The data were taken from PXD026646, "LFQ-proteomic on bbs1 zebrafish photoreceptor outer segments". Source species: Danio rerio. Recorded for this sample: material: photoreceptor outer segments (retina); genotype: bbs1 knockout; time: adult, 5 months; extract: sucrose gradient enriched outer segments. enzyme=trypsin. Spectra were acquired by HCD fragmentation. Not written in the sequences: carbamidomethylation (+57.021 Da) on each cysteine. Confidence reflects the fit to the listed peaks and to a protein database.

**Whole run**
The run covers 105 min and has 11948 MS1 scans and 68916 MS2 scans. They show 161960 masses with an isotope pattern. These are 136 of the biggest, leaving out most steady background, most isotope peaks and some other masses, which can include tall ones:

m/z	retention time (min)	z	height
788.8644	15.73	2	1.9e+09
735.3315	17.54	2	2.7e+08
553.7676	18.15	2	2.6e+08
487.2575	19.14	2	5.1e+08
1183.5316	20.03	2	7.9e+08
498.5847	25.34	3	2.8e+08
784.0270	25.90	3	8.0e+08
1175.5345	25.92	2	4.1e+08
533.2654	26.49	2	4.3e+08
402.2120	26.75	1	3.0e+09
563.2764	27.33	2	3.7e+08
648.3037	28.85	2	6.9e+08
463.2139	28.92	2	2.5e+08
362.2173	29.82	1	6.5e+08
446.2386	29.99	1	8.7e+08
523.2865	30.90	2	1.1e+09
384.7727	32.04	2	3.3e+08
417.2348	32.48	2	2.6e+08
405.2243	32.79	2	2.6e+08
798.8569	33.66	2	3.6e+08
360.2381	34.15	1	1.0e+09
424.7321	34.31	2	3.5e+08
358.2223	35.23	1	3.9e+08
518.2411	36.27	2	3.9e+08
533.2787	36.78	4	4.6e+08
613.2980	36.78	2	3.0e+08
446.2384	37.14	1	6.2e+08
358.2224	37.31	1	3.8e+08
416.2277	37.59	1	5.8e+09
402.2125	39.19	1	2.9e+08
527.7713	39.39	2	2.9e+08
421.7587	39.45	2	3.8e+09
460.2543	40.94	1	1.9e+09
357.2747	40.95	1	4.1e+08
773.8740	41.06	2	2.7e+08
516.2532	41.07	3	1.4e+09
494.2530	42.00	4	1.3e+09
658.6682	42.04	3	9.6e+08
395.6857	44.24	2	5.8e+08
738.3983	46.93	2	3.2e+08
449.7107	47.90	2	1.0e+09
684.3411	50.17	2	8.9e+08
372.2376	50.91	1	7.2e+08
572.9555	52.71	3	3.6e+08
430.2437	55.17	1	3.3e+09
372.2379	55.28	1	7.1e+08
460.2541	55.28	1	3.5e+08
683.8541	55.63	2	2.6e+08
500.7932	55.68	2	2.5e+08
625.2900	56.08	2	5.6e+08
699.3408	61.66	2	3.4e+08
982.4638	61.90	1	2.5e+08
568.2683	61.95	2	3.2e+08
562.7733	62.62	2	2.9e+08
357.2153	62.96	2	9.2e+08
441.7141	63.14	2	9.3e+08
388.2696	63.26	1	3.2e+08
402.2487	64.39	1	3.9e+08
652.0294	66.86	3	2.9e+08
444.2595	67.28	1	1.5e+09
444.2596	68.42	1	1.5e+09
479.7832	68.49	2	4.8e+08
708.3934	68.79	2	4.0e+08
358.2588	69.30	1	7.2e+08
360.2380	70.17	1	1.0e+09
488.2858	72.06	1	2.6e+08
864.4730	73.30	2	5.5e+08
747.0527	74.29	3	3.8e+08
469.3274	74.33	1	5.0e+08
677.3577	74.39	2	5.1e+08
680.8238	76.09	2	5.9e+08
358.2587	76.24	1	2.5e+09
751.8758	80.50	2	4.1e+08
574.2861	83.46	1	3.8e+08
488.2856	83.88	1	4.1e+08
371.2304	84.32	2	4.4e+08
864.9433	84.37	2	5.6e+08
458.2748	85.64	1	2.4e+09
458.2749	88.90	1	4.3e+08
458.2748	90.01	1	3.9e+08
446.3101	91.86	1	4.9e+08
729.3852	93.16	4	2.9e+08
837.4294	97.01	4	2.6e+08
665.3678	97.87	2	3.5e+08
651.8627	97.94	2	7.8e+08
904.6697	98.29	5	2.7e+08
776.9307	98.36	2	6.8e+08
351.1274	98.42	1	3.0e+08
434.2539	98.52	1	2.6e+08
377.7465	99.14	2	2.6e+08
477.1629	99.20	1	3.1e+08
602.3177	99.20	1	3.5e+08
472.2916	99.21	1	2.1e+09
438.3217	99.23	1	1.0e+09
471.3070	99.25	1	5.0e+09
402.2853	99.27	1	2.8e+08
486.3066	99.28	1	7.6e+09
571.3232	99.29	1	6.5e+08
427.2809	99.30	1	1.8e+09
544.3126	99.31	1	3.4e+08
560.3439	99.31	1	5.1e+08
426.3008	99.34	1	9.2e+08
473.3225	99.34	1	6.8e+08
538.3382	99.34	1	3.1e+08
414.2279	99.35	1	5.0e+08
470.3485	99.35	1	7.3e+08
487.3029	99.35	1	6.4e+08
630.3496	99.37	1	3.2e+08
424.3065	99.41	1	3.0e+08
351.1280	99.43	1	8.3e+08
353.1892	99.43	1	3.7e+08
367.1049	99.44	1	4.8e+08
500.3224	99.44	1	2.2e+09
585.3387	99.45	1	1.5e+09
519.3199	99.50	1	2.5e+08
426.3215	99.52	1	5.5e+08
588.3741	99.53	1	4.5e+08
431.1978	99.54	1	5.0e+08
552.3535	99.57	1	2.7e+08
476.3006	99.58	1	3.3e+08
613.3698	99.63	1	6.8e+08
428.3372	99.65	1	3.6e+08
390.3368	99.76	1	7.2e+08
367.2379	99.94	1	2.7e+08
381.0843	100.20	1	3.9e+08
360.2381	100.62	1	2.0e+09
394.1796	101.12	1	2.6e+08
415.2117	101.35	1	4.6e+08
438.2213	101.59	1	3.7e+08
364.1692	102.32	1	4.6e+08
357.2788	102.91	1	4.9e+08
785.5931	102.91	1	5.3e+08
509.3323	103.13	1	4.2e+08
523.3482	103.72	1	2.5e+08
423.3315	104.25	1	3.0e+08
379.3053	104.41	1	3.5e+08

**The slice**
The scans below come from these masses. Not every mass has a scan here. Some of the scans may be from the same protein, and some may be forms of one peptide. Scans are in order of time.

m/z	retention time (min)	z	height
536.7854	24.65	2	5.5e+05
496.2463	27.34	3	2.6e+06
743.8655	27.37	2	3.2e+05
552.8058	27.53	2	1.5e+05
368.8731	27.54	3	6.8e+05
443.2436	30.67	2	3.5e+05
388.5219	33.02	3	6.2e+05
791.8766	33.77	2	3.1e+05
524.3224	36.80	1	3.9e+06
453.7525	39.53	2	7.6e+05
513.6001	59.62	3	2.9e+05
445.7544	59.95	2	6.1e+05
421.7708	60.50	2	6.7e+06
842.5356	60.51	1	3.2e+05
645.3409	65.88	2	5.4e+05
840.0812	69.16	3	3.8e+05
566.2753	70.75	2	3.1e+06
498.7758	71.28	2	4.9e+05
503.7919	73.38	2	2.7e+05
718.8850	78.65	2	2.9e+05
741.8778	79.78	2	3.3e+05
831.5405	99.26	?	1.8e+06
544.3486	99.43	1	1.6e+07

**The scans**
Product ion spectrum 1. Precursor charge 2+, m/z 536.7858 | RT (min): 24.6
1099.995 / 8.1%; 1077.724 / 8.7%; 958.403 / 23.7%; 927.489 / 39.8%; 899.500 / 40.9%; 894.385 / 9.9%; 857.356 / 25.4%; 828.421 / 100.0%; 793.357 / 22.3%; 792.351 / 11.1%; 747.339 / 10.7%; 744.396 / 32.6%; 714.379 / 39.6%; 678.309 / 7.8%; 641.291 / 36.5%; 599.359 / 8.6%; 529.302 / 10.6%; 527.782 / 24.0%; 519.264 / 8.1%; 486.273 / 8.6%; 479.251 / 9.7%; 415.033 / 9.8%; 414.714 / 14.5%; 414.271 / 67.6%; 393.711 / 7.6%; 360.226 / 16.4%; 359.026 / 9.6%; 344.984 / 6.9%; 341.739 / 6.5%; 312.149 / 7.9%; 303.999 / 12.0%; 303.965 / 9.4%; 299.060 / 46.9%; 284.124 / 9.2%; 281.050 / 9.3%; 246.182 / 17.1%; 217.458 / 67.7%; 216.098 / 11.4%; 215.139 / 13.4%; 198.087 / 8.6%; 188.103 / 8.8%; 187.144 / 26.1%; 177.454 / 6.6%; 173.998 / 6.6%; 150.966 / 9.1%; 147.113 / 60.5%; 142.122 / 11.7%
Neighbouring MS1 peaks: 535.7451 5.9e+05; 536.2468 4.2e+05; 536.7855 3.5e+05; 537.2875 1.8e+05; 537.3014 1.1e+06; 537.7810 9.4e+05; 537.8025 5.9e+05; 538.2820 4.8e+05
Fragment annotation:
y(1)	147.113
a(2)	188.103
b(2)-H2O	198.087
b(2)	216.098
y(2)	246.182
DPA internal	284.124
y(4)	414.271
precursor-H2O^2	527.782
y(5)	529.302
b(6)-H2O	641.291
y(7)	744.396
y(9)-NH3	927.489
Ranking: {"QSLSQDPAVK": 0.99}

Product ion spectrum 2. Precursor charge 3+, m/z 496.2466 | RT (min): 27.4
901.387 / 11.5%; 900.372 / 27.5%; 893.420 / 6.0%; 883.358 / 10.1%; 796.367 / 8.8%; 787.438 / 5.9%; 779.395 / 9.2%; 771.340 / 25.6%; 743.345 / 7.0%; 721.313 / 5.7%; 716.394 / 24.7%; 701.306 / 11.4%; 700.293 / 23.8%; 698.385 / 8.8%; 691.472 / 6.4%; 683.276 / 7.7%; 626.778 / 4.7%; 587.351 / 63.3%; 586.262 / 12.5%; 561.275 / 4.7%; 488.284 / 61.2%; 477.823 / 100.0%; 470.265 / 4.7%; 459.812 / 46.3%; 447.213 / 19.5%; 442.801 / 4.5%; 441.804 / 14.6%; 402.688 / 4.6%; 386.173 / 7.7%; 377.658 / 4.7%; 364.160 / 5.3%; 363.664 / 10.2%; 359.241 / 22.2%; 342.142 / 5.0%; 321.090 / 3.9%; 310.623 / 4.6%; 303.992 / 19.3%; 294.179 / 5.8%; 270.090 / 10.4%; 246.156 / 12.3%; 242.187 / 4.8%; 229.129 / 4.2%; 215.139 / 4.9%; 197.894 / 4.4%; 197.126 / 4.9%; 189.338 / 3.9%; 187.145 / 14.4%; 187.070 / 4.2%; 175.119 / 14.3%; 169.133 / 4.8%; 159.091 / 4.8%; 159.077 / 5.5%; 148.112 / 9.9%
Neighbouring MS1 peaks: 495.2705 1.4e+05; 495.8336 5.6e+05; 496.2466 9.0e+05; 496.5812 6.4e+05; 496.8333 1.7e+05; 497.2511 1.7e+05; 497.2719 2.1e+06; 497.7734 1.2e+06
Fragment annotation:
a(2)	159.077
y(1)	175.119
b(2)	187.070
y(2)-NH3	229.129
y(2)	246.156
y(5)^2	294.179
b(6)-NH3^2	342.142
y(3)	359.241
b(7)-NH3^2	377.658
b(7)^2	386.173
y(4)	488.284
b(5)	586.262
y(5)	587.351
b(6)-NH3	683.276
y(6)-H2O	698.385
b(6)	700.293
y(6)	716.394
a(7)	743.345
b(7)	771.340
y(7)	787.438
b(8)-NH3	883.358
b(8)	900.372
Ranking: {"ADRQDNAEVEIAR": 0.99}

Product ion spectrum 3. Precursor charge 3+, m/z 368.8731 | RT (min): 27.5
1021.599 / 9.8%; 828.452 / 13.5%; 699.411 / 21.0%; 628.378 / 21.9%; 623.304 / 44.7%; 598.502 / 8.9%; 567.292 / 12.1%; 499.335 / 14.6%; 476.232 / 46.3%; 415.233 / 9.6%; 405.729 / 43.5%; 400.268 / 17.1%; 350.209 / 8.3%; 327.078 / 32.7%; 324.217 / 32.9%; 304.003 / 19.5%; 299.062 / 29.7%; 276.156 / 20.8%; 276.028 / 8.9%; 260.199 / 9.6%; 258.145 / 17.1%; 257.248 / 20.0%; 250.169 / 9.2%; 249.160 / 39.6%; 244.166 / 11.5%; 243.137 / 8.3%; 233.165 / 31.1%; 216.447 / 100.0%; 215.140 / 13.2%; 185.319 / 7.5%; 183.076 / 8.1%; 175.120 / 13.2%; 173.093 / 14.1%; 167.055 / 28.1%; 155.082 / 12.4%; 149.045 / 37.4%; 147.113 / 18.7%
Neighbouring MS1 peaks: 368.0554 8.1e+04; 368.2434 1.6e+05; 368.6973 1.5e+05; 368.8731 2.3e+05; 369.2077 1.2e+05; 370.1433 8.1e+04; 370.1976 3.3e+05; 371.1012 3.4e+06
Fragment annotation:
y(1)	147.113
y(2)	244.166
a(2)	249.160
y(4)^2	250.169
y(6)^2	350.209
y(3)	400.268
y(7)-H2O^2	405.729
y(4)	499.335
y(5)	628.378
y(6)	699.411
y(7)	828.452
Ranking: {"YIEAEVRPK": 0.99}

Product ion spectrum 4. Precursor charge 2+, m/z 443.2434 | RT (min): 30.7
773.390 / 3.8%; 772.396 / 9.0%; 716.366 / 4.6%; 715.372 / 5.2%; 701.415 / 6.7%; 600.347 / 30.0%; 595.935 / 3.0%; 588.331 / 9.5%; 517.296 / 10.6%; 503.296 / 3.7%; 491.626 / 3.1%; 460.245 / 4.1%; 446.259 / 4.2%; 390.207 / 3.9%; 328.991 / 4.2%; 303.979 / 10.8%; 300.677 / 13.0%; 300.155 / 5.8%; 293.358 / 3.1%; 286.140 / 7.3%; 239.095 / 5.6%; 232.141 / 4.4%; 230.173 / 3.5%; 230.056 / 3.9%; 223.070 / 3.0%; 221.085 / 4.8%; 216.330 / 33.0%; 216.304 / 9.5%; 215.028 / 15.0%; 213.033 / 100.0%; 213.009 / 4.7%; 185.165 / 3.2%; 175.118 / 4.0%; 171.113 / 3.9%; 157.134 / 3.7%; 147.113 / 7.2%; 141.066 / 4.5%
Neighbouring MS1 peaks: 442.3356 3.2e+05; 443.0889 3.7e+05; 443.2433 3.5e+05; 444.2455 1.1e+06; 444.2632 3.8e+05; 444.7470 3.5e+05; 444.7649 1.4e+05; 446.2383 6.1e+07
Fragment annotation:
b(2)	171.113
y(1)	175.118
b(3)	286.140
y(5)^2	300.677
y(3)	390.207
y(4)	503.296
y(5)	600.347
y(6)	715.372
y(7)	772.396
Ranking: {"LGDPIQSR": 0.99}

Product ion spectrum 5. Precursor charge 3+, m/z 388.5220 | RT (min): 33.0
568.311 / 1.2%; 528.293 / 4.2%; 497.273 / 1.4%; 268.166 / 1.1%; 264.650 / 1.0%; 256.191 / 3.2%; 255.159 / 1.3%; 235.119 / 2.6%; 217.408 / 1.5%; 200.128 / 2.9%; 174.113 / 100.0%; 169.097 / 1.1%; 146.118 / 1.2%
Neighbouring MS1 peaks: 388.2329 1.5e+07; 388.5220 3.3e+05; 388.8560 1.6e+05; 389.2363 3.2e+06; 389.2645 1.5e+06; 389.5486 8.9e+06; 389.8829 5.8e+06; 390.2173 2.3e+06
Fragment annotation: none made
Ranking: {"ATMFNTDVHK": 0.60}

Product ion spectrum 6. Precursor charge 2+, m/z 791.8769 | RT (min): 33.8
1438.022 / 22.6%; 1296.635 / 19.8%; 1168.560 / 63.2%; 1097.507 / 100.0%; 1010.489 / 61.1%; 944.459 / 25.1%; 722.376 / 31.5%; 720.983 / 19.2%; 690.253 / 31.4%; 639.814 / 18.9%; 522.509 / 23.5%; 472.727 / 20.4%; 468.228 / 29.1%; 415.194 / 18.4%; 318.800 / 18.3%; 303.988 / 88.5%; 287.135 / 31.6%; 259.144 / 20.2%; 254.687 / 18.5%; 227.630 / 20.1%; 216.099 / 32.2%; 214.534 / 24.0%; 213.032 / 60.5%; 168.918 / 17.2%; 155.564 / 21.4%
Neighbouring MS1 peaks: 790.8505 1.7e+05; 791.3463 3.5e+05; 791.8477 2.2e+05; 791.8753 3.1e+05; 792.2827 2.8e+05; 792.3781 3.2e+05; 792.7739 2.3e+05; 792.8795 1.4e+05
Fragment annotation:
b(3)	216.099
b(4)	287.135
b(5)	415.194
b(6)-H2O	468.228
y(14)-H2O^2	639.814
y(7)	722.376
y(11)	1010.489
y(12)	1097.507
y(13)	1168.560
y(14)	1296.635
Ranking: {"TGGAQASGGSSSGFGNLK": 0.90}

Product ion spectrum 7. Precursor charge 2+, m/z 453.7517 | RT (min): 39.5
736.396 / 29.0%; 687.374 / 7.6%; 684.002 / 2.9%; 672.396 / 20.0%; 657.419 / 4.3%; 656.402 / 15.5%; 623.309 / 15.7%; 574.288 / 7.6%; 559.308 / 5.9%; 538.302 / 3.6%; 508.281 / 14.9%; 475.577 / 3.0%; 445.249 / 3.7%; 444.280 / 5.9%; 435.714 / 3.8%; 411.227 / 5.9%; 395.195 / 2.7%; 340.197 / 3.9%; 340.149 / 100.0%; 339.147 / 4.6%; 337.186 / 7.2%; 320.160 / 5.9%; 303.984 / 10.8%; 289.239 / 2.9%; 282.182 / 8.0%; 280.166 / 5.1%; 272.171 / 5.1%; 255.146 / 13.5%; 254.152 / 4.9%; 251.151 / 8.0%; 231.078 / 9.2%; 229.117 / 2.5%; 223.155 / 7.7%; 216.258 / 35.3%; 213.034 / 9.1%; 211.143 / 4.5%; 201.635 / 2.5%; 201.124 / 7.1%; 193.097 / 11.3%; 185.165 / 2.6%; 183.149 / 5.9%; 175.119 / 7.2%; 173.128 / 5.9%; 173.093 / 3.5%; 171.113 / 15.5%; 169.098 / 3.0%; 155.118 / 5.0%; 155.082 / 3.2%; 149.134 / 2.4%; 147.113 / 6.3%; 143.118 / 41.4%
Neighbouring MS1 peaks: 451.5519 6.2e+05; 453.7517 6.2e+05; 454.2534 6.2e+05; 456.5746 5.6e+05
Fragment annotation:
a(2)	143.118
y(1)	147.113
b(2)	171.113
y(3)	395.195
y(4)-CH4SO	444.280
y(4)	508.281
y(5)-CH4SO	559.308
y(5)	623.309
y(6)-CH4SO	672.396
y(6)	736.396
Ranking: {"AVLDIM(+15.99)TK": 0.99}

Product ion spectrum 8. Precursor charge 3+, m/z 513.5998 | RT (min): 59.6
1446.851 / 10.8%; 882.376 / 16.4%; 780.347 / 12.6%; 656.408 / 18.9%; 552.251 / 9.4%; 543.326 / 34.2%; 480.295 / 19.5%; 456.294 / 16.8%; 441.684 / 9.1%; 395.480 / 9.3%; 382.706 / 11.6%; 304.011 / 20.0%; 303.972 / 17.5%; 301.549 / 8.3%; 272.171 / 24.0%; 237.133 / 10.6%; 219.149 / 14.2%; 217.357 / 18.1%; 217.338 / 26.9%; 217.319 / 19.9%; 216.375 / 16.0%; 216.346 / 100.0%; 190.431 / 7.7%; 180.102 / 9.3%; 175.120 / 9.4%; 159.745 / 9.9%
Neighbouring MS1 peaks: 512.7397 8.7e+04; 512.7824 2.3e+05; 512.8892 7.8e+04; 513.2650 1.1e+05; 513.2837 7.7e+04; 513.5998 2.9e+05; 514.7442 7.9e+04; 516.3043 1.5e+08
Fragment annotation:
y(1)	175.120
b(2)	237.133
y(2)	272.171
b(7)^2	441.684
y(4)	456.294
y(5)	543.326
b(4)	552.251
y(6)	656.408
b(7)	882.376
Ranking: {"VHWEQSDLSAIPR picked at isotope +1": 0.99}

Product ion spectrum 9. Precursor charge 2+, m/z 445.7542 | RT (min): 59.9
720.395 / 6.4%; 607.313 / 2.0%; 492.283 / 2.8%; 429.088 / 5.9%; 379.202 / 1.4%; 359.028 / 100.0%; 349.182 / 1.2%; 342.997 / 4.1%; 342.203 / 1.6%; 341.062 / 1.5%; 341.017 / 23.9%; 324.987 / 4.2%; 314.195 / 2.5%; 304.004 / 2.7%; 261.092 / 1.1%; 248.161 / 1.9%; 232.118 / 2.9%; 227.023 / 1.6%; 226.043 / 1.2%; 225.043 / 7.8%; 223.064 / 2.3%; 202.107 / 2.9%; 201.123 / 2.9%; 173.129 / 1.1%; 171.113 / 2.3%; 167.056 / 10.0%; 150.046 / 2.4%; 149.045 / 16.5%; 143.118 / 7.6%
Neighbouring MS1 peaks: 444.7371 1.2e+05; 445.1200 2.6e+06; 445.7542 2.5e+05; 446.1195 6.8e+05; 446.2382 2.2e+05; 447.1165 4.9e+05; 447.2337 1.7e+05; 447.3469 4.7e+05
Compared with scan 7, this peptide measures about 16.00 Da lighter. The peaks in common include that scan's b(2). Moved by the same mass: that scan's y(3) to 379.202, y(4) to 492.283, y(5) to 607.313, y(6) to 720.395.
Fragment annotation:
a(2)	143.118
b(2)	171.113
y(2)	248.161
y(3)	379.202
y(4)	492.283
y(5)	607.313
y(6)	720.395
Ranking: {"AVLDIMTK": 0.90}

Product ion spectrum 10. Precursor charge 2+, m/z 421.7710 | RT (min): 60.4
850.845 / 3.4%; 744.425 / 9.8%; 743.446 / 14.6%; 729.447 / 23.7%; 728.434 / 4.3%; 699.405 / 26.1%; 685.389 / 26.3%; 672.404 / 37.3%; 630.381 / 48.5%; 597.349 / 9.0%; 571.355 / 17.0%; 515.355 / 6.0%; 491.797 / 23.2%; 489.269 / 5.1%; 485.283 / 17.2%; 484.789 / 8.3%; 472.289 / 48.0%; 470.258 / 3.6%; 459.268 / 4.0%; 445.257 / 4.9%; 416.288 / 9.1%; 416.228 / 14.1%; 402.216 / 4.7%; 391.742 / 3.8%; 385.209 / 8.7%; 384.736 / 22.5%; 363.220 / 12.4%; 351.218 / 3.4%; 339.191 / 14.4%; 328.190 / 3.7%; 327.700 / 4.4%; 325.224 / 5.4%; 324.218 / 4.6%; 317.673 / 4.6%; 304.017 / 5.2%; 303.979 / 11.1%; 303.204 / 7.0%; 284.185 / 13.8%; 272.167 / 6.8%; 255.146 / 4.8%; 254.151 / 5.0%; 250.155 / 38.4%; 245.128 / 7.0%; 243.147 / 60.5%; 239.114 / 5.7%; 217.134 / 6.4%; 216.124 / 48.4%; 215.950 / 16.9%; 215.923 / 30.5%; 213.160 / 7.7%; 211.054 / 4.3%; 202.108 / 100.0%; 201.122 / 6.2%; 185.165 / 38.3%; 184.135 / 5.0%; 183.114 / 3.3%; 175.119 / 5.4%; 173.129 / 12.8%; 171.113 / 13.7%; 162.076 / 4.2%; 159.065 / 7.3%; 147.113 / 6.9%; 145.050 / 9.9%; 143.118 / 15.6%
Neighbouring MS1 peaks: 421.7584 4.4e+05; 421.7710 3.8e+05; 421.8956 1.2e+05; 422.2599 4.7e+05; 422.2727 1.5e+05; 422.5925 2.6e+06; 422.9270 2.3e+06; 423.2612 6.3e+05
Fragment annotation:
y(1)	147.113
a(2)	185.165
b(2)	213.160
y(3)	303.204
b(3)	328.190
y(4)	416.288
y(5)	515.355
y(6)	630.381
y(7)	729.447
Ranking: {"IVDVLGVK": 0.99}
Probably mixed in: VATVSLPR [z=2] - b(2) 171.113, y(1) 175.119, y(4) 472.289, y(5) 571.355, y(6) 672.404, y(7) 743.446

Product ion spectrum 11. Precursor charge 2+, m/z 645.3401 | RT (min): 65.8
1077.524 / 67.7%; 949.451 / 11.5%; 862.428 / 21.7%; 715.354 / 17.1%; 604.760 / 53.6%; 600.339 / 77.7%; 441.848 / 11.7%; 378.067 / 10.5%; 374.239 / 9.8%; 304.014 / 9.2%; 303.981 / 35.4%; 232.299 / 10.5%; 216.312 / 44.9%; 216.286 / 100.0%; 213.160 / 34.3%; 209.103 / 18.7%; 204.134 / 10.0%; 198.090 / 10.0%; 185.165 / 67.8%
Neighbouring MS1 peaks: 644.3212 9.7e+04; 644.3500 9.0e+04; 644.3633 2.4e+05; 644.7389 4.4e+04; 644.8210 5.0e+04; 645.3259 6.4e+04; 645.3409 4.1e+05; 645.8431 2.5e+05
Fragment annotation:
a(2)	185.165
y(2)	204.134
b(2)	213.160
y(4)	374.239
y(6)	600.339
y(7)	715.354
y(8)	862.428
y(11)	1077.524
Ranking: {"VLGSAFDPELGGK": 0.99}

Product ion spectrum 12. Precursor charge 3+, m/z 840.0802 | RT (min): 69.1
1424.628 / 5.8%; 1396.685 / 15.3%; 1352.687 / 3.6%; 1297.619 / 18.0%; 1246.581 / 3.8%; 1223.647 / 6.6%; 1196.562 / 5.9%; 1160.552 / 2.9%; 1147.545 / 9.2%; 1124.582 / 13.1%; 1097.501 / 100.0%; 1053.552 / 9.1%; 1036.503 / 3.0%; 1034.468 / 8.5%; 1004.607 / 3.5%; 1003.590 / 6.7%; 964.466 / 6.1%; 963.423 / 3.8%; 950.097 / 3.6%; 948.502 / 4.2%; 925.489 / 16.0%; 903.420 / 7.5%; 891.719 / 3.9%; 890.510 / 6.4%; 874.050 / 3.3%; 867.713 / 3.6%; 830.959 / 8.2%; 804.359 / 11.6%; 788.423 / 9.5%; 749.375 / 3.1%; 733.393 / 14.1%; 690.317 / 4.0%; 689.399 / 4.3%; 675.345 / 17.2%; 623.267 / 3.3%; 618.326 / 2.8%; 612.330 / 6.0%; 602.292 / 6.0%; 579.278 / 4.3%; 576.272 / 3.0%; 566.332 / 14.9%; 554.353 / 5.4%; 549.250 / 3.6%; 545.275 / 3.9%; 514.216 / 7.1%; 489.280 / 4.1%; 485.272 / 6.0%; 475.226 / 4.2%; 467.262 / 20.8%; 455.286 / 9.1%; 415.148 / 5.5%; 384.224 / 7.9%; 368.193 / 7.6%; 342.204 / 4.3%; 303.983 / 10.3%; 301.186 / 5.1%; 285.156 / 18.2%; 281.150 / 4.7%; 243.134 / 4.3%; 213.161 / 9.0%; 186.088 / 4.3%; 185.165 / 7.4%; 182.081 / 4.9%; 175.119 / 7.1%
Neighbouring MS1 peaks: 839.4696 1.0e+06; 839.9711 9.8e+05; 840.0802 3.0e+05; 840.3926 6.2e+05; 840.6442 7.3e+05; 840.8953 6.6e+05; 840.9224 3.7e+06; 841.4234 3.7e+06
Fragment annotation:
y(7)	579.278
b(6)	623.267
y(9)	749.375
y(12)	964.466
y(15)-NH3	1160.552
Ranking: {"TSSFAEPPGVPGAAAAAAGSAVAGGSSSGK picked at isotope +1": 0.50, "YGGDM(+15.99)PSKSQNIVFSCLAGVRSK picked at isotope +1": 0.15}

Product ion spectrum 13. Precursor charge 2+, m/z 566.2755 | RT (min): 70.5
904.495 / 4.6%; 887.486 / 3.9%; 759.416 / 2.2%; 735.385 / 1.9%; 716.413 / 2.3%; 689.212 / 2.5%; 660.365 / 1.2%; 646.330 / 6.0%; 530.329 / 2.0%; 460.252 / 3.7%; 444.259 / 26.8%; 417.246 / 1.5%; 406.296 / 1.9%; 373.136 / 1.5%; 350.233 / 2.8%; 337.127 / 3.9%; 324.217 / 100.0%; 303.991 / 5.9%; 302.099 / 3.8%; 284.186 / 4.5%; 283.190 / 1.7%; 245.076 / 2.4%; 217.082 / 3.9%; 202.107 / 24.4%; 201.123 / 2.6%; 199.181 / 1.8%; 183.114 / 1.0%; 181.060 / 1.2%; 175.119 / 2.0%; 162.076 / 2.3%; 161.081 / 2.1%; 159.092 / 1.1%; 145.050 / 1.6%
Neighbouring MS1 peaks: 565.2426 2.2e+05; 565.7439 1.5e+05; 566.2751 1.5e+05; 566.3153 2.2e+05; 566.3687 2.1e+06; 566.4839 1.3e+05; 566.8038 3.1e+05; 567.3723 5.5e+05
Fragment annotation:
immonium W	159.092
y(1)	175.119
a(2)	217.082
b(2)	245.076
b(3)	302.099
b(4)	373.136
y(4)	460.252
y(5)	646.330
y(6)	759.416
Ranking: {"DEGALWGLDR": 0.90}
Probably mixed in: EVSTWILER [z=2] - y(3) 417.246, y(4) 530.329, y(5) 716.413, y(7) 904.495

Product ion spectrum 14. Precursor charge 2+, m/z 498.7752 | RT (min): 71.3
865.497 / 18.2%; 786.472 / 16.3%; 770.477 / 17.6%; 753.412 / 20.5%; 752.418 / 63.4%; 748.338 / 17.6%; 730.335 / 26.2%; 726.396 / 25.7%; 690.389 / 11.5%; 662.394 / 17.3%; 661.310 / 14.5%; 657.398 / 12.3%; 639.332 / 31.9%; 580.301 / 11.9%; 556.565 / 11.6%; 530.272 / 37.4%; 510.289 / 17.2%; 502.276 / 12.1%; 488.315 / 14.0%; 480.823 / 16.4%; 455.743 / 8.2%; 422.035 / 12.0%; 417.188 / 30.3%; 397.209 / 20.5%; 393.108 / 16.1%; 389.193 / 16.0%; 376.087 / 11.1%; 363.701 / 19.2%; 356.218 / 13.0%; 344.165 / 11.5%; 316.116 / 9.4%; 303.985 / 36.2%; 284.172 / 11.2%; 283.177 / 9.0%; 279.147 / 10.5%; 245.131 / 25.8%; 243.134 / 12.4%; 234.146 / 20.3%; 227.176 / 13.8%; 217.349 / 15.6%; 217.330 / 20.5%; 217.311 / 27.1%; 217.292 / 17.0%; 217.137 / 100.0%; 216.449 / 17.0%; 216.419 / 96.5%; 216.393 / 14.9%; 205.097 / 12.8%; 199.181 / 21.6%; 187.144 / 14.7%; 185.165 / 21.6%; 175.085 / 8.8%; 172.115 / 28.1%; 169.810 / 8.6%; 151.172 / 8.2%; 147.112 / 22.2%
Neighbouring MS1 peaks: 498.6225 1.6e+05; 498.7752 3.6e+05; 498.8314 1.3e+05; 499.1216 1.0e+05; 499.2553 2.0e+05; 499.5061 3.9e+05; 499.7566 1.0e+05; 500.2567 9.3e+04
Fragment annotation:
y(1)	147.112
a(2)	217.137
y(2)	234.146
b(2)	245.131
LLE internal	356.218
y(3)	397.209
y(4)	510.289
y(5)	639.332
y(6)	752.418
y(7)	865.497
Ranking: {"MLLELYSK": 0.99}

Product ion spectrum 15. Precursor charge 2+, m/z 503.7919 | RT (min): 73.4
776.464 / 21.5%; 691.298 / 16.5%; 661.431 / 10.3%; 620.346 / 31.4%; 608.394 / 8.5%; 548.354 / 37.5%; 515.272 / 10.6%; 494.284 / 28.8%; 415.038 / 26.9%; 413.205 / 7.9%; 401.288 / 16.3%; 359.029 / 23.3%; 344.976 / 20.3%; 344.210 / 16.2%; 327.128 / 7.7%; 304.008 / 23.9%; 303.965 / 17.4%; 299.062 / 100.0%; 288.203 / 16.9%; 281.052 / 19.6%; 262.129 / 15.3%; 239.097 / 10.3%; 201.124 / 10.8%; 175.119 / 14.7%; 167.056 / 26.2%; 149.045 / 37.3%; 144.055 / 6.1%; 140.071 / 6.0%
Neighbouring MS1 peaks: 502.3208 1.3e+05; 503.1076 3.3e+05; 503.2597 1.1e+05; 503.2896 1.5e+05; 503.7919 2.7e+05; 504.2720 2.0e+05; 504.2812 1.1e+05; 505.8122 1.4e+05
Fragment annotation:
y(1)	175.119
y(2)	288.203
b(3)-H2O	327.128
y(3)	401.288
precursor-H2O^2	494.284
y(4)	548.354
y(5)	661.431
y(6)	776.464
Ranking: {"QTDIFIIR picked at isotope +1": 0.99}

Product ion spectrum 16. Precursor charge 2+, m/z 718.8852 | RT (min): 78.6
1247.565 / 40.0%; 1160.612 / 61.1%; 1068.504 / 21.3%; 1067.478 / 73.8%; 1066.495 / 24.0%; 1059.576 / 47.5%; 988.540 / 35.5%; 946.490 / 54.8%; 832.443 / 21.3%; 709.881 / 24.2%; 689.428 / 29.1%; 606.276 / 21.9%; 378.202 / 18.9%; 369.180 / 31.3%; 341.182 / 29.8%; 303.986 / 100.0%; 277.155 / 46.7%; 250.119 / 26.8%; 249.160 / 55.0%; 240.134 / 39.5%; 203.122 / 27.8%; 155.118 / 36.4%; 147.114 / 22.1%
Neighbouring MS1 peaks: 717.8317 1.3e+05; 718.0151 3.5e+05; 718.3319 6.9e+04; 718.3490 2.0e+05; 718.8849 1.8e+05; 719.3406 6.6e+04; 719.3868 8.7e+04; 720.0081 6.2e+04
Fragment annotation:
y(1)	147.114
a(2)	249.160
b(2)	277.155
b(3)	378.202
y(5)	606.276
precursor-H2O^2	709.881
y(7)	832.443
y(8)	946.490
y(9)	1059.576
y(10)	1160.612
Ranking: {"IYTLNLLDSEQK": 0.99}

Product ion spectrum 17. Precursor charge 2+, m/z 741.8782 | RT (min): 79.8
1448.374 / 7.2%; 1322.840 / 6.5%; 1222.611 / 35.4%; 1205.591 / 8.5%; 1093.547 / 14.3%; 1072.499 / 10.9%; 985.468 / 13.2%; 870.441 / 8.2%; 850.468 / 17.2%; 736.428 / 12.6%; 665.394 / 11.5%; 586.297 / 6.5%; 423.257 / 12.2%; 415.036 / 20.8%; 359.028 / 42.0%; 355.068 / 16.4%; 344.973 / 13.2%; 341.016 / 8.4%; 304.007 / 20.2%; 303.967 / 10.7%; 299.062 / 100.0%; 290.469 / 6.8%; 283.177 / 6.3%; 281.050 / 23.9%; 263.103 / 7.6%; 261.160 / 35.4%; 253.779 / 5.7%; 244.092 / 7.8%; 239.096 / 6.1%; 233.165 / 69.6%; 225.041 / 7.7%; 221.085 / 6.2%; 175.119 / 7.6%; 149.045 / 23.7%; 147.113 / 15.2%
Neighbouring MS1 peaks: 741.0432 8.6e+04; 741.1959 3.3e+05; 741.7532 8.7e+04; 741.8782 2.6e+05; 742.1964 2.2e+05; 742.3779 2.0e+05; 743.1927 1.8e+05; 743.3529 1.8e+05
Fragment annotation:
y(1)	147.113
a(2)	233.165
b(2)	261.160
y(3)	423.257
y(5)	665.394
y(6)	736.428
y(7)	850.468
y(9)	1093.547
y(10)-NH3	1205.591
y(10)	1222.611
Ranking: {"FLENENALEYLK": 0.99}

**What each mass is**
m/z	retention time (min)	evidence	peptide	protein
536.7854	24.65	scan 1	QSLSQDPAVK	hspa4a
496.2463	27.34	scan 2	ADRQDNAEVEIAR	prkar2aa
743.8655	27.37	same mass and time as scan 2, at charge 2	ADRQDNAEVEIAR	prkar2aa
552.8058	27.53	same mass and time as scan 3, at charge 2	YIEAEVRPK	hspa4a
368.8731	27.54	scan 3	YIEAEVRPK	hspa4a
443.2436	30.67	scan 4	LGDPIQSR	hspa4a
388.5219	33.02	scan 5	ATMFNTDVHK (uncertain)	gsto2, if the peptide is right
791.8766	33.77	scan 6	TGGAQASGGSSSGFGNLK	gsk3ab
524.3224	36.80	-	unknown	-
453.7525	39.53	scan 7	AVLDIM(+15.99)TK	sh3gl2b
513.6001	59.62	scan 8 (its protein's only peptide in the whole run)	VHWEQSDLSAIPR picked at isotope +1	itfg1 (rests on one peptide)
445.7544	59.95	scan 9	AVLDIMTK	sh3gl2b
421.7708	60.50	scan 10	IVDVLGVK	prkar2aa
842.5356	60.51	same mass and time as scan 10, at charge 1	IVDVLGVK	prkar2aa
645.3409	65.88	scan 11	VLGSAFDPELGGK	hspa4a
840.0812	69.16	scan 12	TSSFAEPPGVPGAAAAAAGSAVAGGSSSGK picked at isotope +1 (uncertain)	gsk3ab, if the peptide is right
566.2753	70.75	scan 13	DEGALWGLDR	prkar2aa
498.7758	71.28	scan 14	MLLELYSK	gsto2
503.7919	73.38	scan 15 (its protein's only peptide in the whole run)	QTDIFIIR picked at isotope +1	itfg1 (rests on one peptide)
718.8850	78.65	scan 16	IYTLNLLDSEQK	pon2
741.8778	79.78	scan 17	FLENENALEYLK	pon2
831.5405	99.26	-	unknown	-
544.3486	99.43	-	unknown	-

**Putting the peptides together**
- Scans 1, 3, 4 and 11: 4 peptides of Heat shock 70 kDa protein 4a (hspa4a, Q7ZU46). These scans cover residues 222-234, 682-698 and 756-765 of its 833 residues.
- Scans 2, 10 and 13: 3 peptides of cAMP-dependent protein kinase type II-alpha regulatory subunit (prkar2aa, A9C3T0). These scans cover residues 222-231, 270-277 and 313-325 of its 397 residues.
- Scans 8 and 15: 2 peptides of T-cell immunomodulatory protein (itfg1, A0AC58G5G6). These scans cover residues 51-58 and 370-382 of its 599 residues.
- Scans 16 and 17: 2 peptides of Paraoxonase (pon2, Q6NXA5). These scans cover residues 84-95 and 145-156 of its 355 residues.